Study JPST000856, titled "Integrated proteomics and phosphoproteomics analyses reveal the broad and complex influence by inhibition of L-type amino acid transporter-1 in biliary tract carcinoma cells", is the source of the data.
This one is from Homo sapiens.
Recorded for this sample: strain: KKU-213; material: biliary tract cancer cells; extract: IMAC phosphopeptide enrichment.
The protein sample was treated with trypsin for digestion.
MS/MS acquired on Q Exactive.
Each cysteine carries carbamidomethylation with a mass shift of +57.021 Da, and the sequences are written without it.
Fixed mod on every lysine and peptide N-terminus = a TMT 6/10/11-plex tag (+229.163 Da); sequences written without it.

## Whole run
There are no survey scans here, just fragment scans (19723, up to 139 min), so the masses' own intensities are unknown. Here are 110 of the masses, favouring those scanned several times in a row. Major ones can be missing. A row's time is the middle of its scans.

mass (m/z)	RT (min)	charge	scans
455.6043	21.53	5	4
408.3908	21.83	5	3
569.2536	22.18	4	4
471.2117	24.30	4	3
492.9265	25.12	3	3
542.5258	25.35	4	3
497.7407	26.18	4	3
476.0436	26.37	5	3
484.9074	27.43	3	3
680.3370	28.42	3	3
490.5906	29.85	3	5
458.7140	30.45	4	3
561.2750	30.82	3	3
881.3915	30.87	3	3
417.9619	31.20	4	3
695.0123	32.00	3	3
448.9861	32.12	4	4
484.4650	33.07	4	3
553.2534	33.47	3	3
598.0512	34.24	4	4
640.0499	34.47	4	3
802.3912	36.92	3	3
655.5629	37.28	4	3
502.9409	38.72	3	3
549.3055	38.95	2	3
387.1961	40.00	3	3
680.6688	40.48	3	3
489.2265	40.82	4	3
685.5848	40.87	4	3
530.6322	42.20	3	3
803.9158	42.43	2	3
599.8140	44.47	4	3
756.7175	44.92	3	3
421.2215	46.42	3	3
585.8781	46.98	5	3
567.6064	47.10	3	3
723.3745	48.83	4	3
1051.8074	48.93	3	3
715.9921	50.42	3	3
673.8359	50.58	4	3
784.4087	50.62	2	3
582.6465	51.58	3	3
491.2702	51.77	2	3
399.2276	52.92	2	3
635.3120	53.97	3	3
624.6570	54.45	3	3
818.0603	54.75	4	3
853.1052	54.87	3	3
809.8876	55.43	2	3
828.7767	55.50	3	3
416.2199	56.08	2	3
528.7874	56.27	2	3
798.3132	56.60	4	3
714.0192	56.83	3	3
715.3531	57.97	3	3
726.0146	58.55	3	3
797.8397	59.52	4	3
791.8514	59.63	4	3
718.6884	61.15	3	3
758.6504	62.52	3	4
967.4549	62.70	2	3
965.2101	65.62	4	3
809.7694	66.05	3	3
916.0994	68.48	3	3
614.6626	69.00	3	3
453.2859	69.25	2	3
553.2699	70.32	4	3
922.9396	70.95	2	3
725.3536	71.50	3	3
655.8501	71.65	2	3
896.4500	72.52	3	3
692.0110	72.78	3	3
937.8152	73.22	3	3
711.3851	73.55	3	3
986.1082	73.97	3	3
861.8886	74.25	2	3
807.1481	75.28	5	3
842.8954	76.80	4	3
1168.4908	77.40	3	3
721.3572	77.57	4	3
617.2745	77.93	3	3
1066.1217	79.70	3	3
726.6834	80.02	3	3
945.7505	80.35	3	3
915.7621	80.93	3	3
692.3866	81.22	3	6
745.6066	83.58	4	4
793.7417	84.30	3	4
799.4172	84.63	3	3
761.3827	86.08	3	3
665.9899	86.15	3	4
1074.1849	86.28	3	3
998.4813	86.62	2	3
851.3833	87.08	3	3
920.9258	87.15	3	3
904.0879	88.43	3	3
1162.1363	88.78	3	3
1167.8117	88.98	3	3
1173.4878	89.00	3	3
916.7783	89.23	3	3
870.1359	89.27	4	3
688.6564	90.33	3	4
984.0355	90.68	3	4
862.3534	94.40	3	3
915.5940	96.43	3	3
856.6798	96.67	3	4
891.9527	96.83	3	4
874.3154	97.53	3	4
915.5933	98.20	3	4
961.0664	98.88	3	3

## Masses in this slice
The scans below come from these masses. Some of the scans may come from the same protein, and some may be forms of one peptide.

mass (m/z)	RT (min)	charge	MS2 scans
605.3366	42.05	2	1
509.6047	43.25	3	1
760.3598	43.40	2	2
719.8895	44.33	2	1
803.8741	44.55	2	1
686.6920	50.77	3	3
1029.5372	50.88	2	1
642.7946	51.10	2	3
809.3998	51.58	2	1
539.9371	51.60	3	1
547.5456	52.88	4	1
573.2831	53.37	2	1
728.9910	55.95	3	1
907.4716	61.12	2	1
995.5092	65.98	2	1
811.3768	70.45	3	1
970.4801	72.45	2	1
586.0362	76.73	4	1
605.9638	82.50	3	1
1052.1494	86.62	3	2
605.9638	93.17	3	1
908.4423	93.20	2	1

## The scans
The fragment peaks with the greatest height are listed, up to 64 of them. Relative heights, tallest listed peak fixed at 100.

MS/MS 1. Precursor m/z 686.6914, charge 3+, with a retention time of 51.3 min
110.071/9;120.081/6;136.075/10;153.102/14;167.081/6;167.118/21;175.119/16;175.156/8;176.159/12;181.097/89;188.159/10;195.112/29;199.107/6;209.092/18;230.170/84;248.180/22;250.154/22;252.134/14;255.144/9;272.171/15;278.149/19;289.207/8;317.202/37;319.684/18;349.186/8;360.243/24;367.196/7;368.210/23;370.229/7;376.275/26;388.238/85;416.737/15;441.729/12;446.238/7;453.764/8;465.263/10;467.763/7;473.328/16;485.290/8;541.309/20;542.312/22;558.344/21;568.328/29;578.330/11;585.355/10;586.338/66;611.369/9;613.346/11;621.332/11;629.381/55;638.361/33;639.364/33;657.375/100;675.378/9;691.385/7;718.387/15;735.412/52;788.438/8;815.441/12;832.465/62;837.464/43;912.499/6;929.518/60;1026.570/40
Peak labels: 175.119 y1, 272.171 y2, 541.309 y5, 638.361 y6, 319.684 y6²⁺, 735.412 y7, 368.210 y7²⁺, 832.465 y8, 416.737 y8²⁺, 929.518 y9, 465.263 y9²⁺, 1026.570 y10, 317.202 b1, 388.238 b2, 485.290 b3, 586.338 b4, 657.375 b5, 255.144 y2-NH3, 621.332 y6-NH3, 718.387 y7-NH3, 815.441 y8-NH3, 912.499 y9-NH3, 370.229 b2-H2O, 568.328 b4-H2O, 639.364 b5-H2O, 837.464 b7-H3PO4, 289.207 a1, 360.243 a2, 558.344 a4, 629.381 a5, 167.118 internal PP-CO, 181.097 internal PT-H2O, 195.112 internal PP, 199.107 internal PT, 367.196 internal PTAP, 230.170 intact tag
Candidates, best first:
1. SAPTAPT(ph)PPPPPPPATPR	99%
From: Zinc finger MYM-type protein 3 (ZMYM3, Q14202)

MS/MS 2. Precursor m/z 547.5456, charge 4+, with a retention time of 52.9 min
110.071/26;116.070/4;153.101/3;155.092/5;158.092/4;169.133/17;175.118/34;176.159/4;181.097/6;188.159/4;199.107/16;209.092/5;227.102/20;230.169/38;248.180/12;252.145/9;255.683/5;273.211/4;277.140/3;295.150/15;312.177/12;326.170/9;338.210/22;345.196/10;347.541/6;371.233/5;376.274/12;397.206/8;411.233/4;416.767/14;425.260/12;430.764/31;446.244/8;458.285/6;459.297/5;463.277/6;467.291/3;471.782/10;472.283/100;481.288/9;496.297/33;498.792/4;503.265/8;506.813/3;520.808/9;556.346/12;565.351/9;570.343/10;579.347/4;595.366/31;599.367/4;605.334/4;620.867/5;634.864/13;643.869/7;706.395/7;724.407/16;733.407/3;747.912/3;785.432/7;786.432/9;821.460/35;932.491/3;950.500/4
Peak labels: 175.118 y1, 312.177 y2, 425.260 y3, 496.297 y4, 595.366 y5, 724.407 y6, 821.460 y7, 411.233 y7²⁺, 950.500 y8, 345.196 b1, 446.244 b2, 503.265 b3, 430.764 b4²⁺, 158.092 y1-NH3, 295.150 y2-NH3, 706.395 y6-H2O, 932.491 y8-H2O, 472.283 b5-H3PO4²⁺, 520.808 b6-H3PO4²⁺, 570.343 b7-H3PO4²⁺, 634.864 b8-H3PO4²⁺, 747.912 b10-H3PO4²⁺, 199.107 internal EP-CO, 209.092 internal EP-H2O, 227.102 internal EP, 326.170 internal PVE, 397.206 internal PEVA, 110.071 imm H, 230.169 intact tag
Candidates, best first:
1. DTGKT(ph)PVEPEVAIHR	99%
From: Small ribosomal subunit protein uS10 (RPS20, P60866)

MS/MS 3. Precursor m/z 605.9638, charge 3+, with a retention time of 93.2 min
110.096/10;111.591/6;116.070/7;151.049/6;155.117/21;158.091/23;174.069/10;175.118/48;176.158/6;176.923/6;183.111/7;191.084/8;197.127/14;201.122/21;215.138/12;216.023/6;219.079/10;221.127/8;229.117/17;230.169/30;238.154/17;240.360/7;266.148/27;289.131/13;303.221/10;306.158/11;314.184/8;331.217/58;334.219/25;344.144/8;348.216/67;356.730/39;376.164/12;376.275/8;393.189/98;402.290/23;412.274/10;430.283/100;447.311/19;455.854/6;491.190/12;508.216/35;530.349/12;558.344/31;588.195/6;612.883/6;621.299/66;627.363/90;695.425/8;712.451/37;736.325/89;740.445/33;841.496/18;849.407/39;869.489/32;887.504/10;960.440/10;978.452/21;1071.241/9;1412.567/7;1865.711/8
Peak labels: 175.118 y1, 306.158 y2, 393.189 y3, 508.216 y4, 621.299 y5, 736.325 y6, 849.407 y7, 978.452 y8, 331.217 b1, 430.283 b2, 558.344 b3, 158.091 y1-NH3, 289.131 y2-NH3, 376.164 y3-NH3, 491.190 y4-NH3, 960.440 y8-H2O, 412.274 b2-H2O, 627.363 b4-H3PO4, 740.445 b5-H3PO4, 869.489 b6-H3PO4, 303.221 a1, 402.290 a2, 530.349 a3, 191.084 internal SM-CO, 201.122 internal ID-CO, 219.079 internal SM, 229.117 internal ID, 344.144 internal DLD, 230.169 intact tag
Candidates, best first:
1. TVQS(ph)LEIDLDSMR	99%
From: Keratin, type I cytoskeletal 18 (KRT18, P05783) (or a close relative)

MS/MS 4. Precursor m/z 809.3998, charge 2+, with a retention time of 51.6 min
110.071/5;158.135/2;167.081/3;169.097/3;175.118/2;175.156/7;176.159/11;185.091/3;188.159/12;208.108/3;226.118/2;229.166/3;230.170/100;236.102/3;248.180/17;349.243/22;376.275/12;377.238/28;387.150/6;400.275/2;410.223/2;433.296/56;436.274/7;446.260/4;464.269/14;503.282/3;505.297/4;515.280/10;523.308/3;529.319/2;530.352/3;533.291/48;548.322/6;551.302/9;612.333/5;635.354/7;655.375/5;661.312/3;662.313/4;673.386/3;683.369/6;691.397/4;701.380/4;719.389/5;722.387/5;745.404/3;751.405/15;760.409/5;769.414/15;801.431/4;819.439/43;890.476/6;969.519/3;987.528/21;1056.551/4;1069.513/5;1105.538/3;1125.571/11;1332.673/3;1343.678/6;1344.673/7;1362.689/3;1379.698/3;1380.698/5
Peak labels: 376.275 y1, 433.296 y2, 548.322 y3, 635.354 y4, 722.387 y5, 819.439 y6, 410.223 y6²⁺, 890.476 y7, 987.528 y8, 377.238 b1, 464.269 b2, 801.431 y6-H2O, 969.519 y8-H2O, 1056.551 y9-H3PO4, 446.260 b2-H2O, 533.291 b3-H3PO4, 701.380 b5-H3PO4, 349.243 a1, 436.274 a2, 760.409 precursor-H3PO4²⁺, 167.081 internal PS-H2O, 169.097 internal PA, 185.091 internal PS, 387.150 internal PSSD, 230.170 intact tag
Candidates, best first:
1. FSS(ph)PAPSSDGK	99%
From: PHD finger protein 12 (PHF12, Q96QT6)

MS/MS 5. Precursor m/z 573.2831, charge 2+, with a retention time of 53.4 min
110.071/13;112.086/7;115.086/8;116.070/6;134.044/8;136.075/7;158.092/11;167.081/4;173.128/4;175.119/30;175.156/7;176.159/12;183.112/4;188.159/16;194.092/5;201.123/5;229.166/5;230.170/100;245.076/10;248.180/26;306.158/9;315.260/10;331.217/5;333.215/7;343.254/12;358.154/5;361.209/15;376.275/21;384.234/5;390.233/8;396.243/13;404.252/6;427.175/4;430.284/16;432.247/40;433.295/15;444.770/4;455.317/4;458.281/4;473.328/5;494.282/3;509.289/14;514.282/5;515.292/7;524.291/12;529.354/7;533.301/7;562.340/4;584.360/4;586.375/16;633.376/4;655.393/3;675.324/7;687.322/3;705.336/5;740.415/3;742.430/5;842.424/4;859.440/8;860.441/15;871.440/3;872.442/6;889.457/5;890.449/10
Peak labels: 175.119 y1, 306.158 y2, 343.254 b1, 430.284 b2, 529.354 b3, 586.375 b4, 158.092 y1-NH3, 705.336 y7-H3PO4, 655.393 b5-H2O, 742.430 b6-H3PO4, 315.260 a1, 524.291 precursor-H3PO4²⁺, 112.086 imm R-NH3, 230.170 intact tag
Candidates, best first:
1. LSVGSS(ph)MR	50%
2. LSVGS(ph)SMR	45%
The fragments leave the site open.
From: Large neutral amino acids transporter small subunit 4 (SLC43A2, Q8N370)

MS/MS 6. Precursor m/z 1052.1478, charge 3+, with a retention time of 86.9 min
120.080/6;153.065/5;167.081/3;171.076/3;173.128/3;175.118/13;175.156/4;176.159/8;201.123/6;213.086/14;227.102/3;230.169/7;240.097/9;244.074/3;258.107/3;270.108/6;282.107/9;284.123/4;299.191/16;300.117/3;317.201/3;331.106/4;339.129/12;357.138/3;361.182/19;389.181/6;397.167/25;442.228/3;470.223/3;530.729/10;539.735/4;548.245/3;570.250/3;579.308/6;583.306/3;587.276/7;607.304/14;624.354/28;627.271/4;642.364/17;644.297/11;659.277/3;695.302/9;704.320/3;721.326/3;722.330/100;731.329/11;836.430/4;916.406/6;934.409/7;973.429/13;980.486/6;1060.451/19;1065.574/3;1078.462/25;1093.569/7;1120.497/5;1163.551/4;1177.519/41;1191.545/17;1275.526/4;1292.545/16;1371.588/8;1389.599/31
Peak labels: 175.118 y1, 361.182 y3, 587.276 y5, 644.297 y6, 731.329 y7, 916.406 y9, 973.429 y10, 1120.497 y11, 1177.519 y12, 1292.545 y13, 1389.599 y14, 695.302 y14²⁺, 397.167 b1, 607.304 b3, 722.330 b4, 934.409 b6, 1078.462 b8, 1191.545 b9, 570.250 y5-NH3, 627.271 y6-NH3, 1275.526 y13-NH3, 1371.588 y14-H2O, 624.354 b4-H3PO4, 704.320 b4-H2O, 836.430 b6-H3PO4, 980.486 b8-H3PO4, 1060.451 b8-H2O, 1093.569 b9-H3PO4, 579.308 a3, 1163.551 a9, 173.128 internal LS-CO, 201.123 internal LS, 213.086 internal DP, 227.102 internal PE, 270.108 internal PN(deam)G, 282.107 internal PDS-H2O, 284.123 internal GPE, 300.117 internal PDS, 357.138 internal PDSG, 470.223 internal PDSGL, 583.306 internal PDSGLL, 120.080 imm F, 230.169 intact tag
Candidates, best first:
1. S(ph)PLDPDSGLLSCTLPN(deam)GFGGQSGPEGER	90%
From: Sentrin-specific protease 3 (SENP3, Q9H4L4)

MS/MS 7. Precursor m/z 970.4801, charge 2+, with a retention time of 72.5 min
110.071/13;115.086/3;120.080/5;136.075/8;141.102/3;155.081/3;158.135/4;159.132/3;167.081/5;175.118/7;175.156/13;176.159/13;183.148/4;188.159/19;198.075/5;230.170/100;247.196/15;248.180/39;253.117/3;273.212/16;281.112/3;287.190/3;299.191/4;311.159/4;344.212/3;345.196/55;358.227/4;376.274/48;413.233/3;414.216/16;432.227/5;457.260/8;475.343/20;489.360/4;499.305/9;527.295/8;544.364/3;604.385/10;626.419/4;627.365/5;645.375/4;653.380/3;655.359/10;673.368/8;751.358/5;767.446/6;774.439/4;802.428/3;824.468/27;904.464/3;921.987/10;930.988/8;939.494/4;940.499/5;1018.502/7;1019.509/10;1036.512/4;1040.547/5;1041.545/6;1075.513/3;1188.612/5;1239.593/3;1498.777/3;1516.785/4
Peak labels: 376.274 y1, 475.343 y2, 604.385 y3, 767.446 y4, 824.468 y5, 939.494 y6, 345.196 b1, 432.227 b2, 673.368 b4, 414.216 b2-H2O, 527.295 b3-H2O, 655.359 b4-H2O, 802.428 b5-H2O, 1018.502 b7-H3PO4, 1075.513 b8-H3PO4, 645.375 a4, 120.080 imm F, 136.075 imm Y, 230.170 intact tag
Candidates, best first:
1. N(deam)SIQFT(ph)DGYEVK	90%
From: Ribosomal protein S6 kinase alpha-3 (RPS6KA3, P51812)

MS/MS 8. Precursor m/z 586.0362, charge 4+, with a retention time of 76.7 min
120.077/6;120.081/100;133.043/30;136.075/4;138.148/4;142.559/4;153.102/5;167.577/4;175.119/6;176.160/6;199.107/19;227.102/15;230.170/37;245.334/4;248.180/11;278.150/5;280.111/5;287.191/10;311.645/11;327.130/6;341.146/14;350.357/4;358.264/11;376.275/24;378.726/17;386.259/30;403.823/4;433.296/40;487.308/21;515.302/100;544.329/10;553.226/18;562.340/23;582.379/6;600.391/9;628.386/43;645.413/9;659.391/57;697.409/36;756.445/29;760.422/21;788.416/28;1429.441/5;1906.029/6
Peak labels: 376.275 y1, 433.296 y2, 562.340 y3, 659.391 y4, 756.445 y5, 378.726 y5²⁺, 287.191 b1, 386.259 b2, 515.302 b3, 628.386 b4, 788.416 b5, 544.329 y3-H2O, 358.264 a2, 487.308 a3, 600.391 a4, 760.422 a5, 199.107 internal PE-CO, 227.102 internal PE, 341.146 internal PEN, 120.081 imm F, 133.043 imm C(cam), 230.170 intact tag
Candidates, best first:
1. GVELCFPENET(ph)PPEGK	99%
From: Serine/threonine-protein kinase ATR (ATR, Q13535)

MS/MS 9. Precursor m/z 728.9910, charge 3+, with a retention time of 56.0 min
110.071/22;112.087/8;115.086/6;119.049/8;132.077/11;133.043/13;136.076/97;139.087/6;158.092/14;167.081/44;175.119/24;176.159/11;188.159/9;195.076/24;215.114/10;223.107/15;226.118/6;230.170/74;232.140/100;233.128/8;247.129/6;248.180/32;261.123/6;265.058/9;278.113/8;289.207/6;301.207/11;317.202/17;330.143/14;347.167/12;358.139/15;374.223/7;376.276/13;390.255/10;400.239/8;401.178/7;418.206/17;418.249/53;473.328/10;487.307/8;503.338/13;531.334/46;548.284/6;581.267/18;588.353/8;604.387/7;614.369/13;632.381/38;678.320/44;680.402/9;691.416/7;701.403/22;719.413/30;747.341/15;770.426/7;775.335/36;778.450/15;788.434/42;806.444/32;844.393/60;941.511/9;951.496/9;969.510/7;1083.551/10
Peak labels: 175.119 y1, 232.140 y2, 347.167 y3, 418.206 y4, 581.267 y5, 678.320 y6, 317.202 b1, 418.249 b2, 531.334 b3, 632.381 b4, 719.413 b5, 806.444 b6, 969.510 b7, 1083.551 b8, 158.092 y1-NH3, 215.114 y2-NH3, 330.143 y3-NH3, 401.178 y4-NH3, 747.341 y7-H3PO4, 844.393 y8-H3PO4, 400.239 b2-H2O, 614.369 b4-H2O, 701.403 b5-H2O, 788.434 b6-H2O, 951.496 b7-H2O, 289.207 a1, 390.255 a2, 503.338 a3, 604.387 a4, 691.416 a5, 778.450 a6, 941.511 a7, 233.128 internal PY-CO, 261.123 internal PY, 265.058 internal PS(ph), 278.113 internal YN, 112.087 imm R-NH3, 133.043 imm C(cam), 136.076 imm Y, 230.170 intact tag
Candidates, best first:
1. STLTSSYNCPS(ph)PYADGR	99%
From: Cadherin EGF LAG seven-pass G-type receptor 2 (CELSR2, Q9HCU4)

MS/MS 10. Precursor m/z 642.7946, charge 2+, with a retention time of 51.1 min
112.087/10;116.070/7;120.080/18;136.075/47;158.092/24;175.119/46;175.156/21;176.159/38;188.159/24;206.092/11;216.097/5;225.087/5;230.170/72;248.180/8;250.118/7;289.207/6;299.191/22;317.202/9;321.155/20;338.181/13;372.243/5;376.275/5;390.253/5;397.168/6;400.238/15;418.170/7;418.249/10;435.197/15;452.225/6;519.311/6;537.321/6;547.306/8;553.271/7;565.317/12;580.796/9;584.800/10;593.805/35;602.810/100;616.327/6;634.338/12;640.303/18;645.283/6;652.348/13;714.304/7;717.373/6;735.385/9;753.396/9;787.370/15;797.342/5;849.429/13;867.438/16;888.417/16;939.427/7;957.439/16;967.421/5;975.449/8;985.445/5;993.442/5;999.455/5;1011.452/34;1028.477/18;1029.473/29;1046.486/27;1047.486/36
Peak labels: 175.119 y1, 338.181 y2, 452.225 y3, 553.271 y4, 640.303 y5, 787.370 y6, 888.417 y7, 397.168 b1, 645.283 b3, 158.092 y1-NH3, 321.155 y2-NH3, 435.197 y3-NH3, 400.238 b2-H3PO4, 547.306 b3-H3PO4, 634.338 b4-H3PO4, 714.304 b4-H2O, 735.385 b5-H3PO4, 849.429 b6-H3PO4, 593.805 precursor-H3PO4²⁺, 112.087 imm R-NH3, 120.080 imm F, 136.075 imm Y, 230.170 intact tag
Candidates, best first:
1. S(ph)TFSTNYR	95%
From: Keratin, type I cytoskeletal 18 (KRT18, P05783) (or a close relative)

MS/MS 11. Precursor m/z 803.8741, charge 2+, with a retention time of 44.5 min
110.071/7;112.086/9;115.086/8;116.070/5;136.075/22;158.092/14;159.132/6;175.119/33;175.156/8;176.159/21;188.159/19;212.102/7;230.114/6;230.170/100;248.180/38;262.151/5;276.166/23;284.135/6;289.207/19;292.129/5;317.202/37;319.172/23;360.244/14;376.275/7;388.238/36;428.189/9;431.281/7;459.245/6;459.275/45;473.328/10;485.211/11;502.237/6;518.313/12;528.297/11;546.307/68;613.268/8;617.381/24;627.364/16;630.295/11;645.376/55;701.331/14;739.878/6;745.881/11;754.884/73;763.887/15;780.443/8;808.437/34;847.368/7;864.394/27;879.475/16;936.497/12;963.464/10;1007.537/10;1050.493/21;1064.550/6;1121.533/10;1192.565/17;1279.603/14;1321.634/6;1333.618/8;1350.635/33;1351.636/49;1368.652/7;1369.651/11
Peak labels: 175.119 y1, 262.151 y2, 319.172 y3, 317.202 b1, 388.238 b2, 459.275 b3, 546.307 b4, 645.376 b5, 808.437 b6, 879.475 b7, 936.497 b8, 1007.537 b9, 1064.550 b10, 158.092 y1-NH3, 502.237 y6-H3PO4, 630.295 y8-H3PO4, 701.331 y9-H3PO4, 864.394 y10-H3PO4, 963.464 y11-H3PO4, 1050.493 y12-H3PO4, 1121.533 y13-H3PO4, 1192.565 y14-H3PO4, 528.297 b4-H2O, 627.364 b5-H2O, 289.207 a1, 360.244 a2, 431.281 a3, 518.313 a4, 617.381 a5, 780.443 a6, 754.884 precursor-H3PO4²⁺, 212.102 internal AAS-H2O, 230.114 internal AAS, 292.129 internal YAG, 112.086 imm R-NH3, 136.075 imm Y, 230.170 intact tag
Candidates, best first:
1. SAASVYAGAGGS(ph)GSR	98%
From: Keratin, type I cytoskeletal 18 (KRT18, P05783) (or a close relative)

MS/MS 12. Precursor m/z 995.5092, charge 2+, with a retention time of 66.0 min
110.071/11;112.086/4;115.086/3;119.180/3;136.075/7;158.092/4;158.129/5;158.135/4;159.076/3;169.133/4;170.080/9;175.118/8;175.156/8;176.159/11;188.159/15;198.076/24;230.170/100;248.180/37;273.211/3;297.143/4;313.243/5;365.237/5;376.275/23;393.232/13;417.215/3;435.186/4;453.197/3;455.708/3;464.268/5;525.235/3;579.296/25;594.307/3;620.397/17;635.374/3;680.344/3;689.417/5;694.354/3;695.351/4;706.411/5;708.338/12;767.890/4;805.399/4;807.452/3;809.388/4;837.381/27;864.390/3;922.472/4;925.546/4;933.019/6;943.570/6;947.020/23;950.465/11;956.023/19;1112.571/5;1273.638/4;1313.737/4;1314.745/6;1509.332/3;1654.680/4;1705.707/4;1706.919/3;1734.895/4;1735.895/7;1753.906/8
Peak labels: 376.275 y1, 620.397 y3, 393.232 b1, 464.268 b2, 579.296 b3, 708.338 b4, 837.381 b5, 950.465 b6, 689.417 y4-H3PO4, 1313.737 y9-H3PO4, 365.237 a1, 680.344 a4, 809.388 a5, 922.472 a6, 112.086 imm R-NH3, 136.075 imm Y, 230.170 intact tag, 1314.745 y9-H3PO4 isotope
Candidates, best first:
1. YADEEIPRS(ph)PFK	99%
From: Filamin-B (FLNB, O75369)

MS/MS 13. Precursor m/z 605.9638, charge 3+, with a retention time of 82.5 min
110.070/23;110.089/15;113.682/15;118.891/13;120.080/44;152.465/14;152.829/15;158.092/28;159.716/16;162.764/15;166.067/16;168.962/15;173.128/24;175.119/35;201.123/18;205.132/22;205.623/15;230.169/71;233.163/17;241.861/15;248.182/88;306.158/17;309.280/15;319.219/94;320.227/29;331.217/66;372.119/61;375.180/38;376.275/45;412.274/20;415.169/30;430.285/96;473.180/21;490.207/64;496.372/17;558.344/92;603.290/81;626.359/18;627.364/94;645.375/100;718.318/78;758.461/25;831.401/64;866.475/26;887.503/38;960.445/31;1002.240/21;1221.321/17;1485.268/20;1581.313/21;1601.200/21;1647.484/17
The same precursor as scan 3, but 11 min earlier. A modification may sit on another residue here, which would move the fragments between the two sites. Shared peaks include scan 3's b1, b2, b3, y1 and y2.
Peak labels: 175.119 y1, 306.158 y2, 331.217 b1, 430.285 b2, 558.344 b3, 645.375 b4, 758.461 b5, 887.503 b6, 158.092 y1-NH3, 375.180 y3-H3PO4, 490.207 y4-H3PO4, 603.290 y5-H3PO4, 718.318 y6-H3PO4, 831.401 y7-H3PO4, 960.445 y8-H3PO4, 412.274 b2-H2O, 627.364 b4-H2O, 173.128 internal SL-CO, 201.123 internal SL, 230.169 intact tag
Candidates, best first:
1. TVQSLEIDLDS(ph)MR	99%
From: Keratin, type I cytoskeletal 18 (KRT18, P05783) (or a close relative)

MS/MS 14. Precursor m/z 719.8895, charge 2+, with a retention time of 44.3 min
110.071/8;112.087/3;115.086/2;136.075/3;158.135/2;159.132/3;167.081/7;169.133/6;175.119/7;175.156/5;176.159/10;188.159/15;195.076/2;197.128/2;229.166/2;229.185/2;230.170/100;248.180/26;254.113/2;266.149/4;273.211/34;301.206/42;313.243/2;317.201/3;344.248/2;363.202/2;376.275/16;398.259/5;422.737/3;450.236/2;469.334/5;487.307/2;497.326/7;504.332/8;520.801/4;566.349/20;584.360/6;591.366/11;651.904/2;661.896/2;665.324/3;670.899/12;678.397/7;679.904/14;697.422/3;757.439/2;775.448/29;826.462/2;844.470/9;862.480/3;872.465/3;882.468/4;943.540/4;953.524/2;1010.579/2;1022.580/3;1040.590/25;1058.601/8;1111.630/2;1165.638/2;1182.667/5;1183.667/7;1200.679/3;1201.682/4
Peak labels: 376.275 y1, 504.332 y2, 591.366 y3, 678.397 y4, 775.448 y5, 301.206 b1, 398.259 b2, 497.326 b3, 487.307 y2-NH3, 757.439 y5-H2O, 844.470 y6-H3PO4, 422.737 y6-H3PO4²⁺, 943.540 y7-H3PO4, 1040.590 y8-H3PO4, 520.801 y8-H3PO4²⁺, 566.349 b4-H3PO4, 273.211 a1, 469.334 a3, 670.899 precursor-H3PO4²⁺, 169.133 internal PV-CO, 197.128 internal PV, 230.170 intact tag
Candidates, best first:
1. APVS(ph)PSSQK	99%
From: Telomeric repeat-binding factor 2-interacting protein 1 (TERF2IP, Q9NYB0)

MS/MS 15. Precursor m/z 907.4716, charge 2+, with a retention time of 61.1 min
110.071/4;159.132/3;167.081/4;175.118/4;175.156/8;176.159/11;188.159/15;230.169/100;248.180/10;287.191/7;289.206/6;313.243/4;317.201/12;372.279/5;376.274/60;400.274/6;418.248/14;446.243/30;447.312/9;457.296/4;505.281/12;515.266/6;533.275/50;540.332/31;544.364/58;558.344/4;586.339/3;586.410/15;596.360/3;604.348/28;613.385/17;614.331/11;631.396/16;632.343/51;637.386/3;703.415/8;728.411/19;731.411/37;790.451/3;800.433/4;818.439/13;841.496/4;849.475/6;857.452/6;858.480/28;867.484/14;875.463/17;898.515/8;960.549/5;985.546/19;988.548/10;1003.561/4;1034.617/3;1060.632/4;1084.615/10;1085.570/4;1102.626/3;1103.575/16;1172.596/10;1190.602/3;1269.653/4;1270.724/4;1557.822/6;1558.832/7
Peak labels: 376.274 y1, 447.312 y2, 544.364 y3, 317.201 b1, 446.243 b2, 533.275 b3, 632.343 b4, 731.411 b5, 818.439 b6, 875.463 b7, 988.548 b8, 1103.575 b9, 613.385 y4-H3PO4, 728.411 y5-H3PO4, 841.496 y6-H3PO4, 898.515 y7-H3PO4, 985.546 y8-H3PO4, 1084.615 y9-H3PO4, 1270.724 y11-H3PO4, 515.266 b3-H2O, 614.331 b4-H2O, 800.433 b6-H2O, 857.452 b7-H2O, 1085.570 b9-H2O, 1172.596 b10-H3PO4, 1269.653 b11-H3PO4, 289.206 a1, 418.248 a2, 505.281 a3, 604.348 a4, 703.415 a5, 790.451 a6, 960.549 a8, 858.480 precursor-H3PO4²⁺, 230.169 intact tag
Candidates, best first:
1. SESVVSGLDS(ph)PAK	99%
From: Citron Rho-interacting kinase (CIT, O14578)

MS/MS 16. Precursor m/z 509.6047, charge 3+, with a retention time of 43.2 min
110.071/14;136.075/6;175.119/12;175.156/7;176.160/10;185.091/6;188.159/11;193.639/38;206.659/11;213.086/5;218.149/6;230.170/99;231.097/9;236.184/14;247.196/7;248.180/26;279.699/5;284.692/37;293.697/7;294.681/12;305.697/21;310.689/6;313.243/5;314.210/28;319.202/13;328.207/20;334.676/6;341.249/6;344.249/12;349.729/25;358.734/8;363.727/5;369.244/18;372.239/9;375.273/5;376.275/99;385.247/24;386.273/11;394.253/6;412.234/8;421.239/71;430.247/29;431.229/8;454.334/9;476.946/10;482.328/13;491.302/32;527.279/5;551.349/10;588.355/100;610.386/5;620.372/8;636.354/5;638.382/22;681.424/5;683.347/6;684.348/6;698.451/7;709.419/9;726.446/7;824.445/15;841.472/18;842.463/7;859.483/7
Peak labels: 376.275 y1, 491.302 y2, 588.355 y3, 294.681 y3²⁺, 431.229 y6²⁺, 386.273 b1, 193.639 b1²⁺, 482.328 b2-NH3, 284.692 b3-H3PO4²⁺, 328.207 b4-H3PO4²⁺, 726.446 b5-H3PO4, 363.727 b5-H3PO4²⁺, 841.472 b6-H3PO4, 421.239 b6-H3PO4²⁺, 527.279 b8-H3PO4²⁺, 476.946 precursor-H3PO4³⁺, 185.091 internal DP-CO, 213.086 internal DP, 230.170 intact tag
Candidates, best first:
1. RIS(ph)SADPDK	85%
2. RISS(ph)ADPDK	15%
The fragments leave the site open.
From: Kinesin-like protein KIF20B (KIF20B, Q96Q89)

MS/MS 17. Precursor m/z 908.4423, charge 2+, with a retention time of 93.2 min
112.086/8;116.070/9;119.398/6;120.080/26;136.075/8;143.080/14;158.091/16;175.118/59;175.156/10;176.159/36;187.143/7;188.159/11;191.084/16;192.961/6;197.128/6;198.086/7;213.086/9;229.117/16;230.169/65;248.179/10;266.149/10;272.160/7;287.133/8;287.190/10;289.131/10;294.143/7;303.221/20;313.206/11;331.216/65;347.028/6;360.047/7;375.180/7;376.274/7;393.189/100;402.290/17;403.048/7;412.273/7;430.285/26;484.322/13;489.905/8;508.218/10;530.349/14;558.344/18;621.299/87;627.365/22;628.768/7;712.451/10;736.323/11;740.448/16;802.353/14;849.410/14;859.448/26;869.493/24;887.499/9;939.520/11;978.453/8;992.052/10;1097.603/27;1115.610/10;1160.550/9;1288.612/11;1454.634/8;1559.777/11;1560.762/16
The same neutral mass as scan 3, at another charge and at about the same time. Shared peaks include scan 3's b3, y1, y3, y4, y5, y6, y7 and y8.
Peak labels: 175.118 y1, 393.189 y3, 508.218 y4, 621.299 y5, 736.323 y6, 849.410 y7, 978.453 y8, 331.216 b1, 430.285 b2, 558.344 b3, 158.091 y1-NH3, 289.131 y2-NH3, 375.180 y3-H2O, 1160.550 y10-H3PO4, 1288.612 y11-H3PO4, 412.273 b2-H2O, 627.365 b4-H3PO4, 740.448 b5-H3PO4, 869.493 b6-H3PO4, 1097.603 b8-H3PO4, 303.221 a1, 402.290 a2, 530.349 a3, 859.448 precursor-H3PO4²⁺, 229.117 internal ID, 112.086 imm R-NH3, 230.169 intact tag
Candidates, best first:
1. TVQS(ph)LEIDLDSMR	99%
From: Keratin, type I cytoskeletal 18 (KRT18, P05783) (or a close relative)

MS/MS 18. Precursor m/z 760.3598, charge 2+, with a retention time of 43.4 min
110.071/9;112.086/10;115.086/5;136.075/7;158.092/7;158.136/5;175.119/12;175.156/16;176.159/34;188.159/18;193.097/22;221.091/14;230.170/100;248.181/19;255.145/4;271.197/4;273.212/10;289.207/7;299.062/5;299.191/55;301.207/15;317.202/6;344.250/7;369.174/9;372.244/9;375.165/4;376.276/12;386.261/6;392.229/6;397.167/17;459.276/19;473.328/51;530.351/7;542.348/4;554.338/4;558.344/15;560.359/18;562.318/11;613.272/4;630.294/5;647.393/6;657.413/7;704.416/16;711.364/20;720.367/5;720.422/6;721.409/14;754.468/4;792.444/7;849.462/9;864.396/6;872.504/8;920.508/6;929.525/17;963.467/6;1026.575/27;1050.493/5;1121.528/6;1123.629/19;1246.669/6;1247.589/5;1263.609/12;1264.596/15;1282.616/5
Relative to scan 11, the neutral mass is about 87.03 Da lighter. Recurring here: that scan's y1. Moved by the same mass: that scan's b2 to 301.207 (b1 here), b3 to 372.244 (b2 here), b4 to 459.276 (b3 here), b5 to 558.344 (b4 here), b6 to 721.409 (b5 here).
Peak labels: 175.119 y1, 301.207 b1, 372.244 b2, 459.276 b3, 558.344 b4, 721.409 b5, 792.444 b6, 849.462 b7, 920.508 b8, 158.092 y1-NH3, 630.294 y8-H3PO4, 864.396 y10-H3PO4, 963.467 y11-H3PO4, 1050.493 y12-H3PO4, 1121.528 y13-H3PO4, 273.212 a1, 344.250 a2, 530.351 a4, 711.364 precursor-H3PO4²⁺, 112.086 imm R-NH3, 136.075 imm Y, 230.170 intact tag
Candidates, best first:
1. AASVYAGAGGS(ph)GSR	55%
2. AASVYAGAGGSGS(ph)R	45%
The fragments leave the site open.
From: Keratin, type I cytoskeletal 18 (KRT18, P05783) (or a close relative)

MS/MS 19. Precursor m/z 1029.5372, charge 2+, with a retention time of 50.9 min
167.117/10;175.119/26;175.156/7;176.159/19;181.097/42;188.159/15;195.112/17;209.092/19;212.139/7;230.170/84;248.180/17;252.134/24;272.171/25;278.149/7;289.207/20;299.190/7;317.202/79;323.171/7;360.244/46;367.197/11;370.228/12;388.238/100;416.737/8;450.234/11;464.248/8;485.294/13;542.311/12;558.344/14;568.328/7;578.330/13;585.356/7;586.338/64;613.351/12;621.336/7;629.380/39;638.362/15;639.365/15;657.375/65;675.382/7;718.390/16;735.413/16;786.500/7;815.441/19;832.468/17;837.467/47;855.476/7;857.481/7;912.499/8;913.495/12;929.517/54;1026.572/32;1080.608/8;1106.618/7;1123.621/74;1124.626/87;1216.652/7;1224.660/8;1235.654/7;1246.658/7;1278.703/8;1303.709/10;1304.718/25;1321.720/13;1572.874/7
Same neutral mass as scan 1, in a different charge state and at about the same time. Shared peaks include that scan's b5, y1, y2, y6, y7, y8, y9 and y10.
Peak labels: 175.119 y1, 272.171 y2, 638.362 y6, 735.413 y7, 832.468 y8, 929.517 y9, 1026.572 y10, 1123.621 y11, 317.202 b1, 388.238 b2, 485.294 b3, 586.338 b4, 657.375 b5, 621.336 y6-NH3, 718.390 y7-NH3, 815.441 y8-NH3, 912.499 y9-NH3, 1303.709 y13-H3PO4, 370.228 b2-H2O, 568.328 b4-H2O, 639.365 b5-H2O, 837.467 b7-H3PO4, 289.207 a1, 360.244 a2, 558.344 a4, 629.380 a5, 167.117 internal PP-CO, 195.112 internal PP, 367.197 internal PTAP, 464.248 internal PPPAT, 230.170 intact tag, 1124.626 y11 isotope
Candidates, best first:
1. SAPTAPT(ph)PPPPPPPATPR	99%
From: Zinc finger MYM-type protein 3 (ZMYM3, Q14202)

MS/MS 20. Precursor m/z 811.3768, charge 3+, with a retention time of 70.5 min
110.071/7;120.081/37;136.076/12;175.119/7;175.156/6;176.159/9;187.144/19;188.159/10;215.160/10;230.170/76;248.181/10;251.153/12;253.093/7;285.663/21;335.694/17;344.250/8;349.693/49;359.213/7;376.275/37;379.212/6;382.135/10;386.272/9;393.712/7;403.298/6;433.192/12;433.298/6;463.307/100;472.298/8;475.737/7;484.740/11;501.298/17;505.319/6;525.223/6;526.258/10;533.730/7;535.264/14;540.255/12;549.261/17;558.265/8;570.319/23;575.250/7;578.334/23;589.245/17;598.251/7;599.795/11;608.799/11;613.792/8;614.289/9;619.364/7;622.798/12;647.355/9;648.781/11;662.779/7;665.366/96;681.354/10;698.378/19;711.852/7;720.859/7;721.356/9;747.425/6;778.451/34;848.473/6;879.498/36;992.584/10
Peak labels: 376.275 y1, 463.307 y2, 578.334 y3, 665.366 y4, 778.451 y5, 879.498 y6, 992.584 y7, 386.272 b1, 501.298 b2, 251.153 b2²⁺, 647.355 y4-H2O, 285.663 b3-H3PO4²⁺, 698.378 b4-H3PO4, 349.693 b4-H3PO4²⁺, 433.192 b5-H3PO4²⁺, 533.730 b7-H3PO4²⁺, 598.251 b8-H3PO4²⁺, 120.081 imm F, 230.170 intact tag
Candidates, best first:
1. RDS(ph)QS(ph)SNEFLTISDSK	85%
2. RDS(ph)QSS(ph)NEFLTISDSK	10%
The fragments leave the site open.
From: BMP-2-inducible protein kinase (BMP2K, Q9NSY1)

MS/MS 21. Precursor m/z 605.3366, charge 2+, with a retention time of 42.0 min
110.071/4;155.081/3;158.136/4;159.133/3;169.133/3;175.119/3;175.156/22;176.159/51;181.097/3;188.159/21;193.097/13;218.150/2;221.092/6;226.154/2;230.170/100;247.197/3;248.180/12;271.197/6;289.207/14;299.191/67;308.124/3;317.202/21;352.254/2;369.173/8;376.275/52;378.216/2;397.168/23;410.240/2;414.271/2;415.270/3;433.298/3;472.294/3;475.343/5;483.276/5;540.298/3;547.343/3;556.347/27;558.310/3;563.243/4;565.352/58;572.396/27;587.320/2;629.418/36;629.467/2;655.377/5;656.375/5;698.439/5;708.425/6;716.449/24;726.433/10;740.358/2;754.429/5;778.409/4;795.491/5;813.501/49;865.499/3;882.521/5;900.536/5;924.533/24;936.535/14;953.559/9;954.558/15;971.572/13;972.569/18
Peak labels: 376.275 y1, 475.343 y2, 572.396 y3, 629.418 y4, 716.449 y5, 813.501 y6, 397.168 b1, 698.439 y5-H2O, 795.491 y6-H2O, 483.276 b3-H3PO4, 563.243 b3-H2O, 540.298 b4-H3PO4, 369.173 a1, 556.347 precursor-H3PO4²⁺, 230.170 intact tag
Candidates, best first:
1. S(ph)PSGPVK	99%
From: Ashwin (C2orf49, Q9BVC5)

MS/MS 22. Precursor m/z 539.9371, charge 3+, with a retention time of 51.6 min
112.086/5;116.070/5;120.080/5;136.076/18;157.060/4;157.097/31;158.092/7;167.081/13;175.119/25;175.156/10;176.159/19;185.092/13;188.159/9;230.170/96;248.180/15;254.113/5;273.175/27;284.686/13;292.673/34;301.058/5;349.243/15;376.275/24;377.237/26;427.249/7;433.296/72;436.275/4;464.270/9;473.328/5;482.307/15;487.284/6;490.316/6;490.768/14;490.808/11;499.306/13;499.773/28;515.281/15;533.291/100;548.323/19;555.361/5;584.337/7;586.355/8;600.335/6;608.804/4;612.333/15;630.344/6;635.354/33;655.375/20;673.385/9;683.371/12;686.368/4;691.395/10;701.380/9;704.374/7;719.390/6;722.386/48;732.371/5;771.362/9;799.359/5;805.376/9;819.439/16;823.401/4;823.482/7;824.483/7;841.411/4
The same neutral mass as scan 4, in a different charge state and at about the same time. Shared peaks include that scan's b1, b2, y1, y2, y3, y4, y5 and y6.
Peak labels: 376.275 y1, 433.296 y2, 548.323 y3, 635.354 y4, 722.386 y5, 819.439 y6, 377.237 b1, 464.270 b2, 799.359 b5, 704.374 y5-H2O, 533.291 b3-H3PO4, 630.344 b4-H3PO4, 701.380 b5-H3PO4, 349.243 a1, 436.275 a2, 771.362 a5, 120.080 imm F, 230.170 intact tag
Candidates, best first:
1. FSS(ph)PAPSSDGK	98%
From: PHD finger protein 12 (PHF12, Q96QT6)

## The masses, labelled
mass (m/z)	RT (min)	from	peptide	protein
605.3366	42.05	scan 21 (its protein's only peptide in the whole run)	S(ph)PSGPVK	C2orf49 (rests on one peptide)
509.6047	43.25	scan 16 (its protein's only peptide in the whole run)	RIS(ph)SADPDK (site uncertain)	KIF20B (rests on one peptide)
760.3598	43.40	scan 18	AASVYAGAGGS(ph)GSR (site uncertain)	KRT18 (or a close relative)
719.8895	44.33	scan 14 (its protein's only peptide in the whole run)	APVS(ph)PSSQK	TERF2IP (rests on one peptide)
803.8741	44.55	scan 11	SAASVYAGAGGS(ph)GSR	KRT18 (or a close relative)
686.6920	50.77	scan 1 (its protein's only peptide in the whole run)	SAPTAPT(ph)PPPPPPPATPR	ZMYM3 (rests on one peptide)
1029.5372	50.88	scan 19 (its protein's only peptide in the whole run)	SAPTAPT(ph)PPPPPPPATPR	ZMYM3 (rests on one peptide)
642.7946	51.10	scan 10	S(ph)TFSTNYR	KRT18 (or a close relative)
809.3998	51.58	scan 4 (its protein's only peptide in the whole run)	FSS(ph)PAPSSDGK	PHF12 (rests on one peptide)
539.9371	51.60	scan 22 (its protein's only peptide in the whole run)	FSS(ph)PAPSSDGK	PHF12 (rests on one peptide)
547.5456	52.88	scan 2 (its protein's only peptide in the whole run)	DTGKT(ph)PVEPEVAIHR	RPS20 (rests on one peptide)
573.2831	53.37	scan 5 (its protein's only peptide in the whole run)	LSVGSS(ph)MR (site uncertain)	SLC43A2 (rests on one peptide)
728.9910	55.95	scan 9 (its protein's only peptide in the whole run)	STLTSSYNCPS(ph)PYADGR	CELSR2 (rests on one peptide)
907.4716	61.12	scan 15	SESVVSGLDS(ph)PAK	CIT
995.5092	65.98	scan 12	YADEEIPRS(ph)PFK	FLNB
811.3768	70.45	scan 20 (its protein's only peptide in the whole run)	RDS(ph)QS(ph)SNEFLTISDSK (site uncertain)	BMP2K (rests on one peptide)
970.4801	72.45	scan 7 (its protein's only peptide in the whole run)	N(deam)SIQFT(ph)DGYEVK	RPS6KA3 (rests on one peptide)
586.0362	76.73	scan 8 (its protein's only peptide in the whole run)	GVELCFPENET(ph)PPEGK	ATR (rests on one peptide)
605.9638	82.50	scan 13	TVQSLEIDLDS(ph)MR	KRT18 (or a close relative)
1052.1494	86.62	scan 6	S(ph)PLDPDSGLLSCTLPN(deam)GFGGQSGPEGER	SENP3
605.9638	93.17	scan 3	TVQS(ph)LEIDLDSMR	KRT18 (or a close relative)
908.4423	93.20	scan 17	TVQS(ph)LEIDLDSMR	KRT18 (or a close relative)

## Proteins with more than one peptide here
- Scans 3, 10, 11, 13, 17 and 18: 4 peptides of Keratin, type I cytoskeletal 18 (KRT18, P05783). These scans cover residues 7-14, 31-45 and 302-314 of its 430 residues.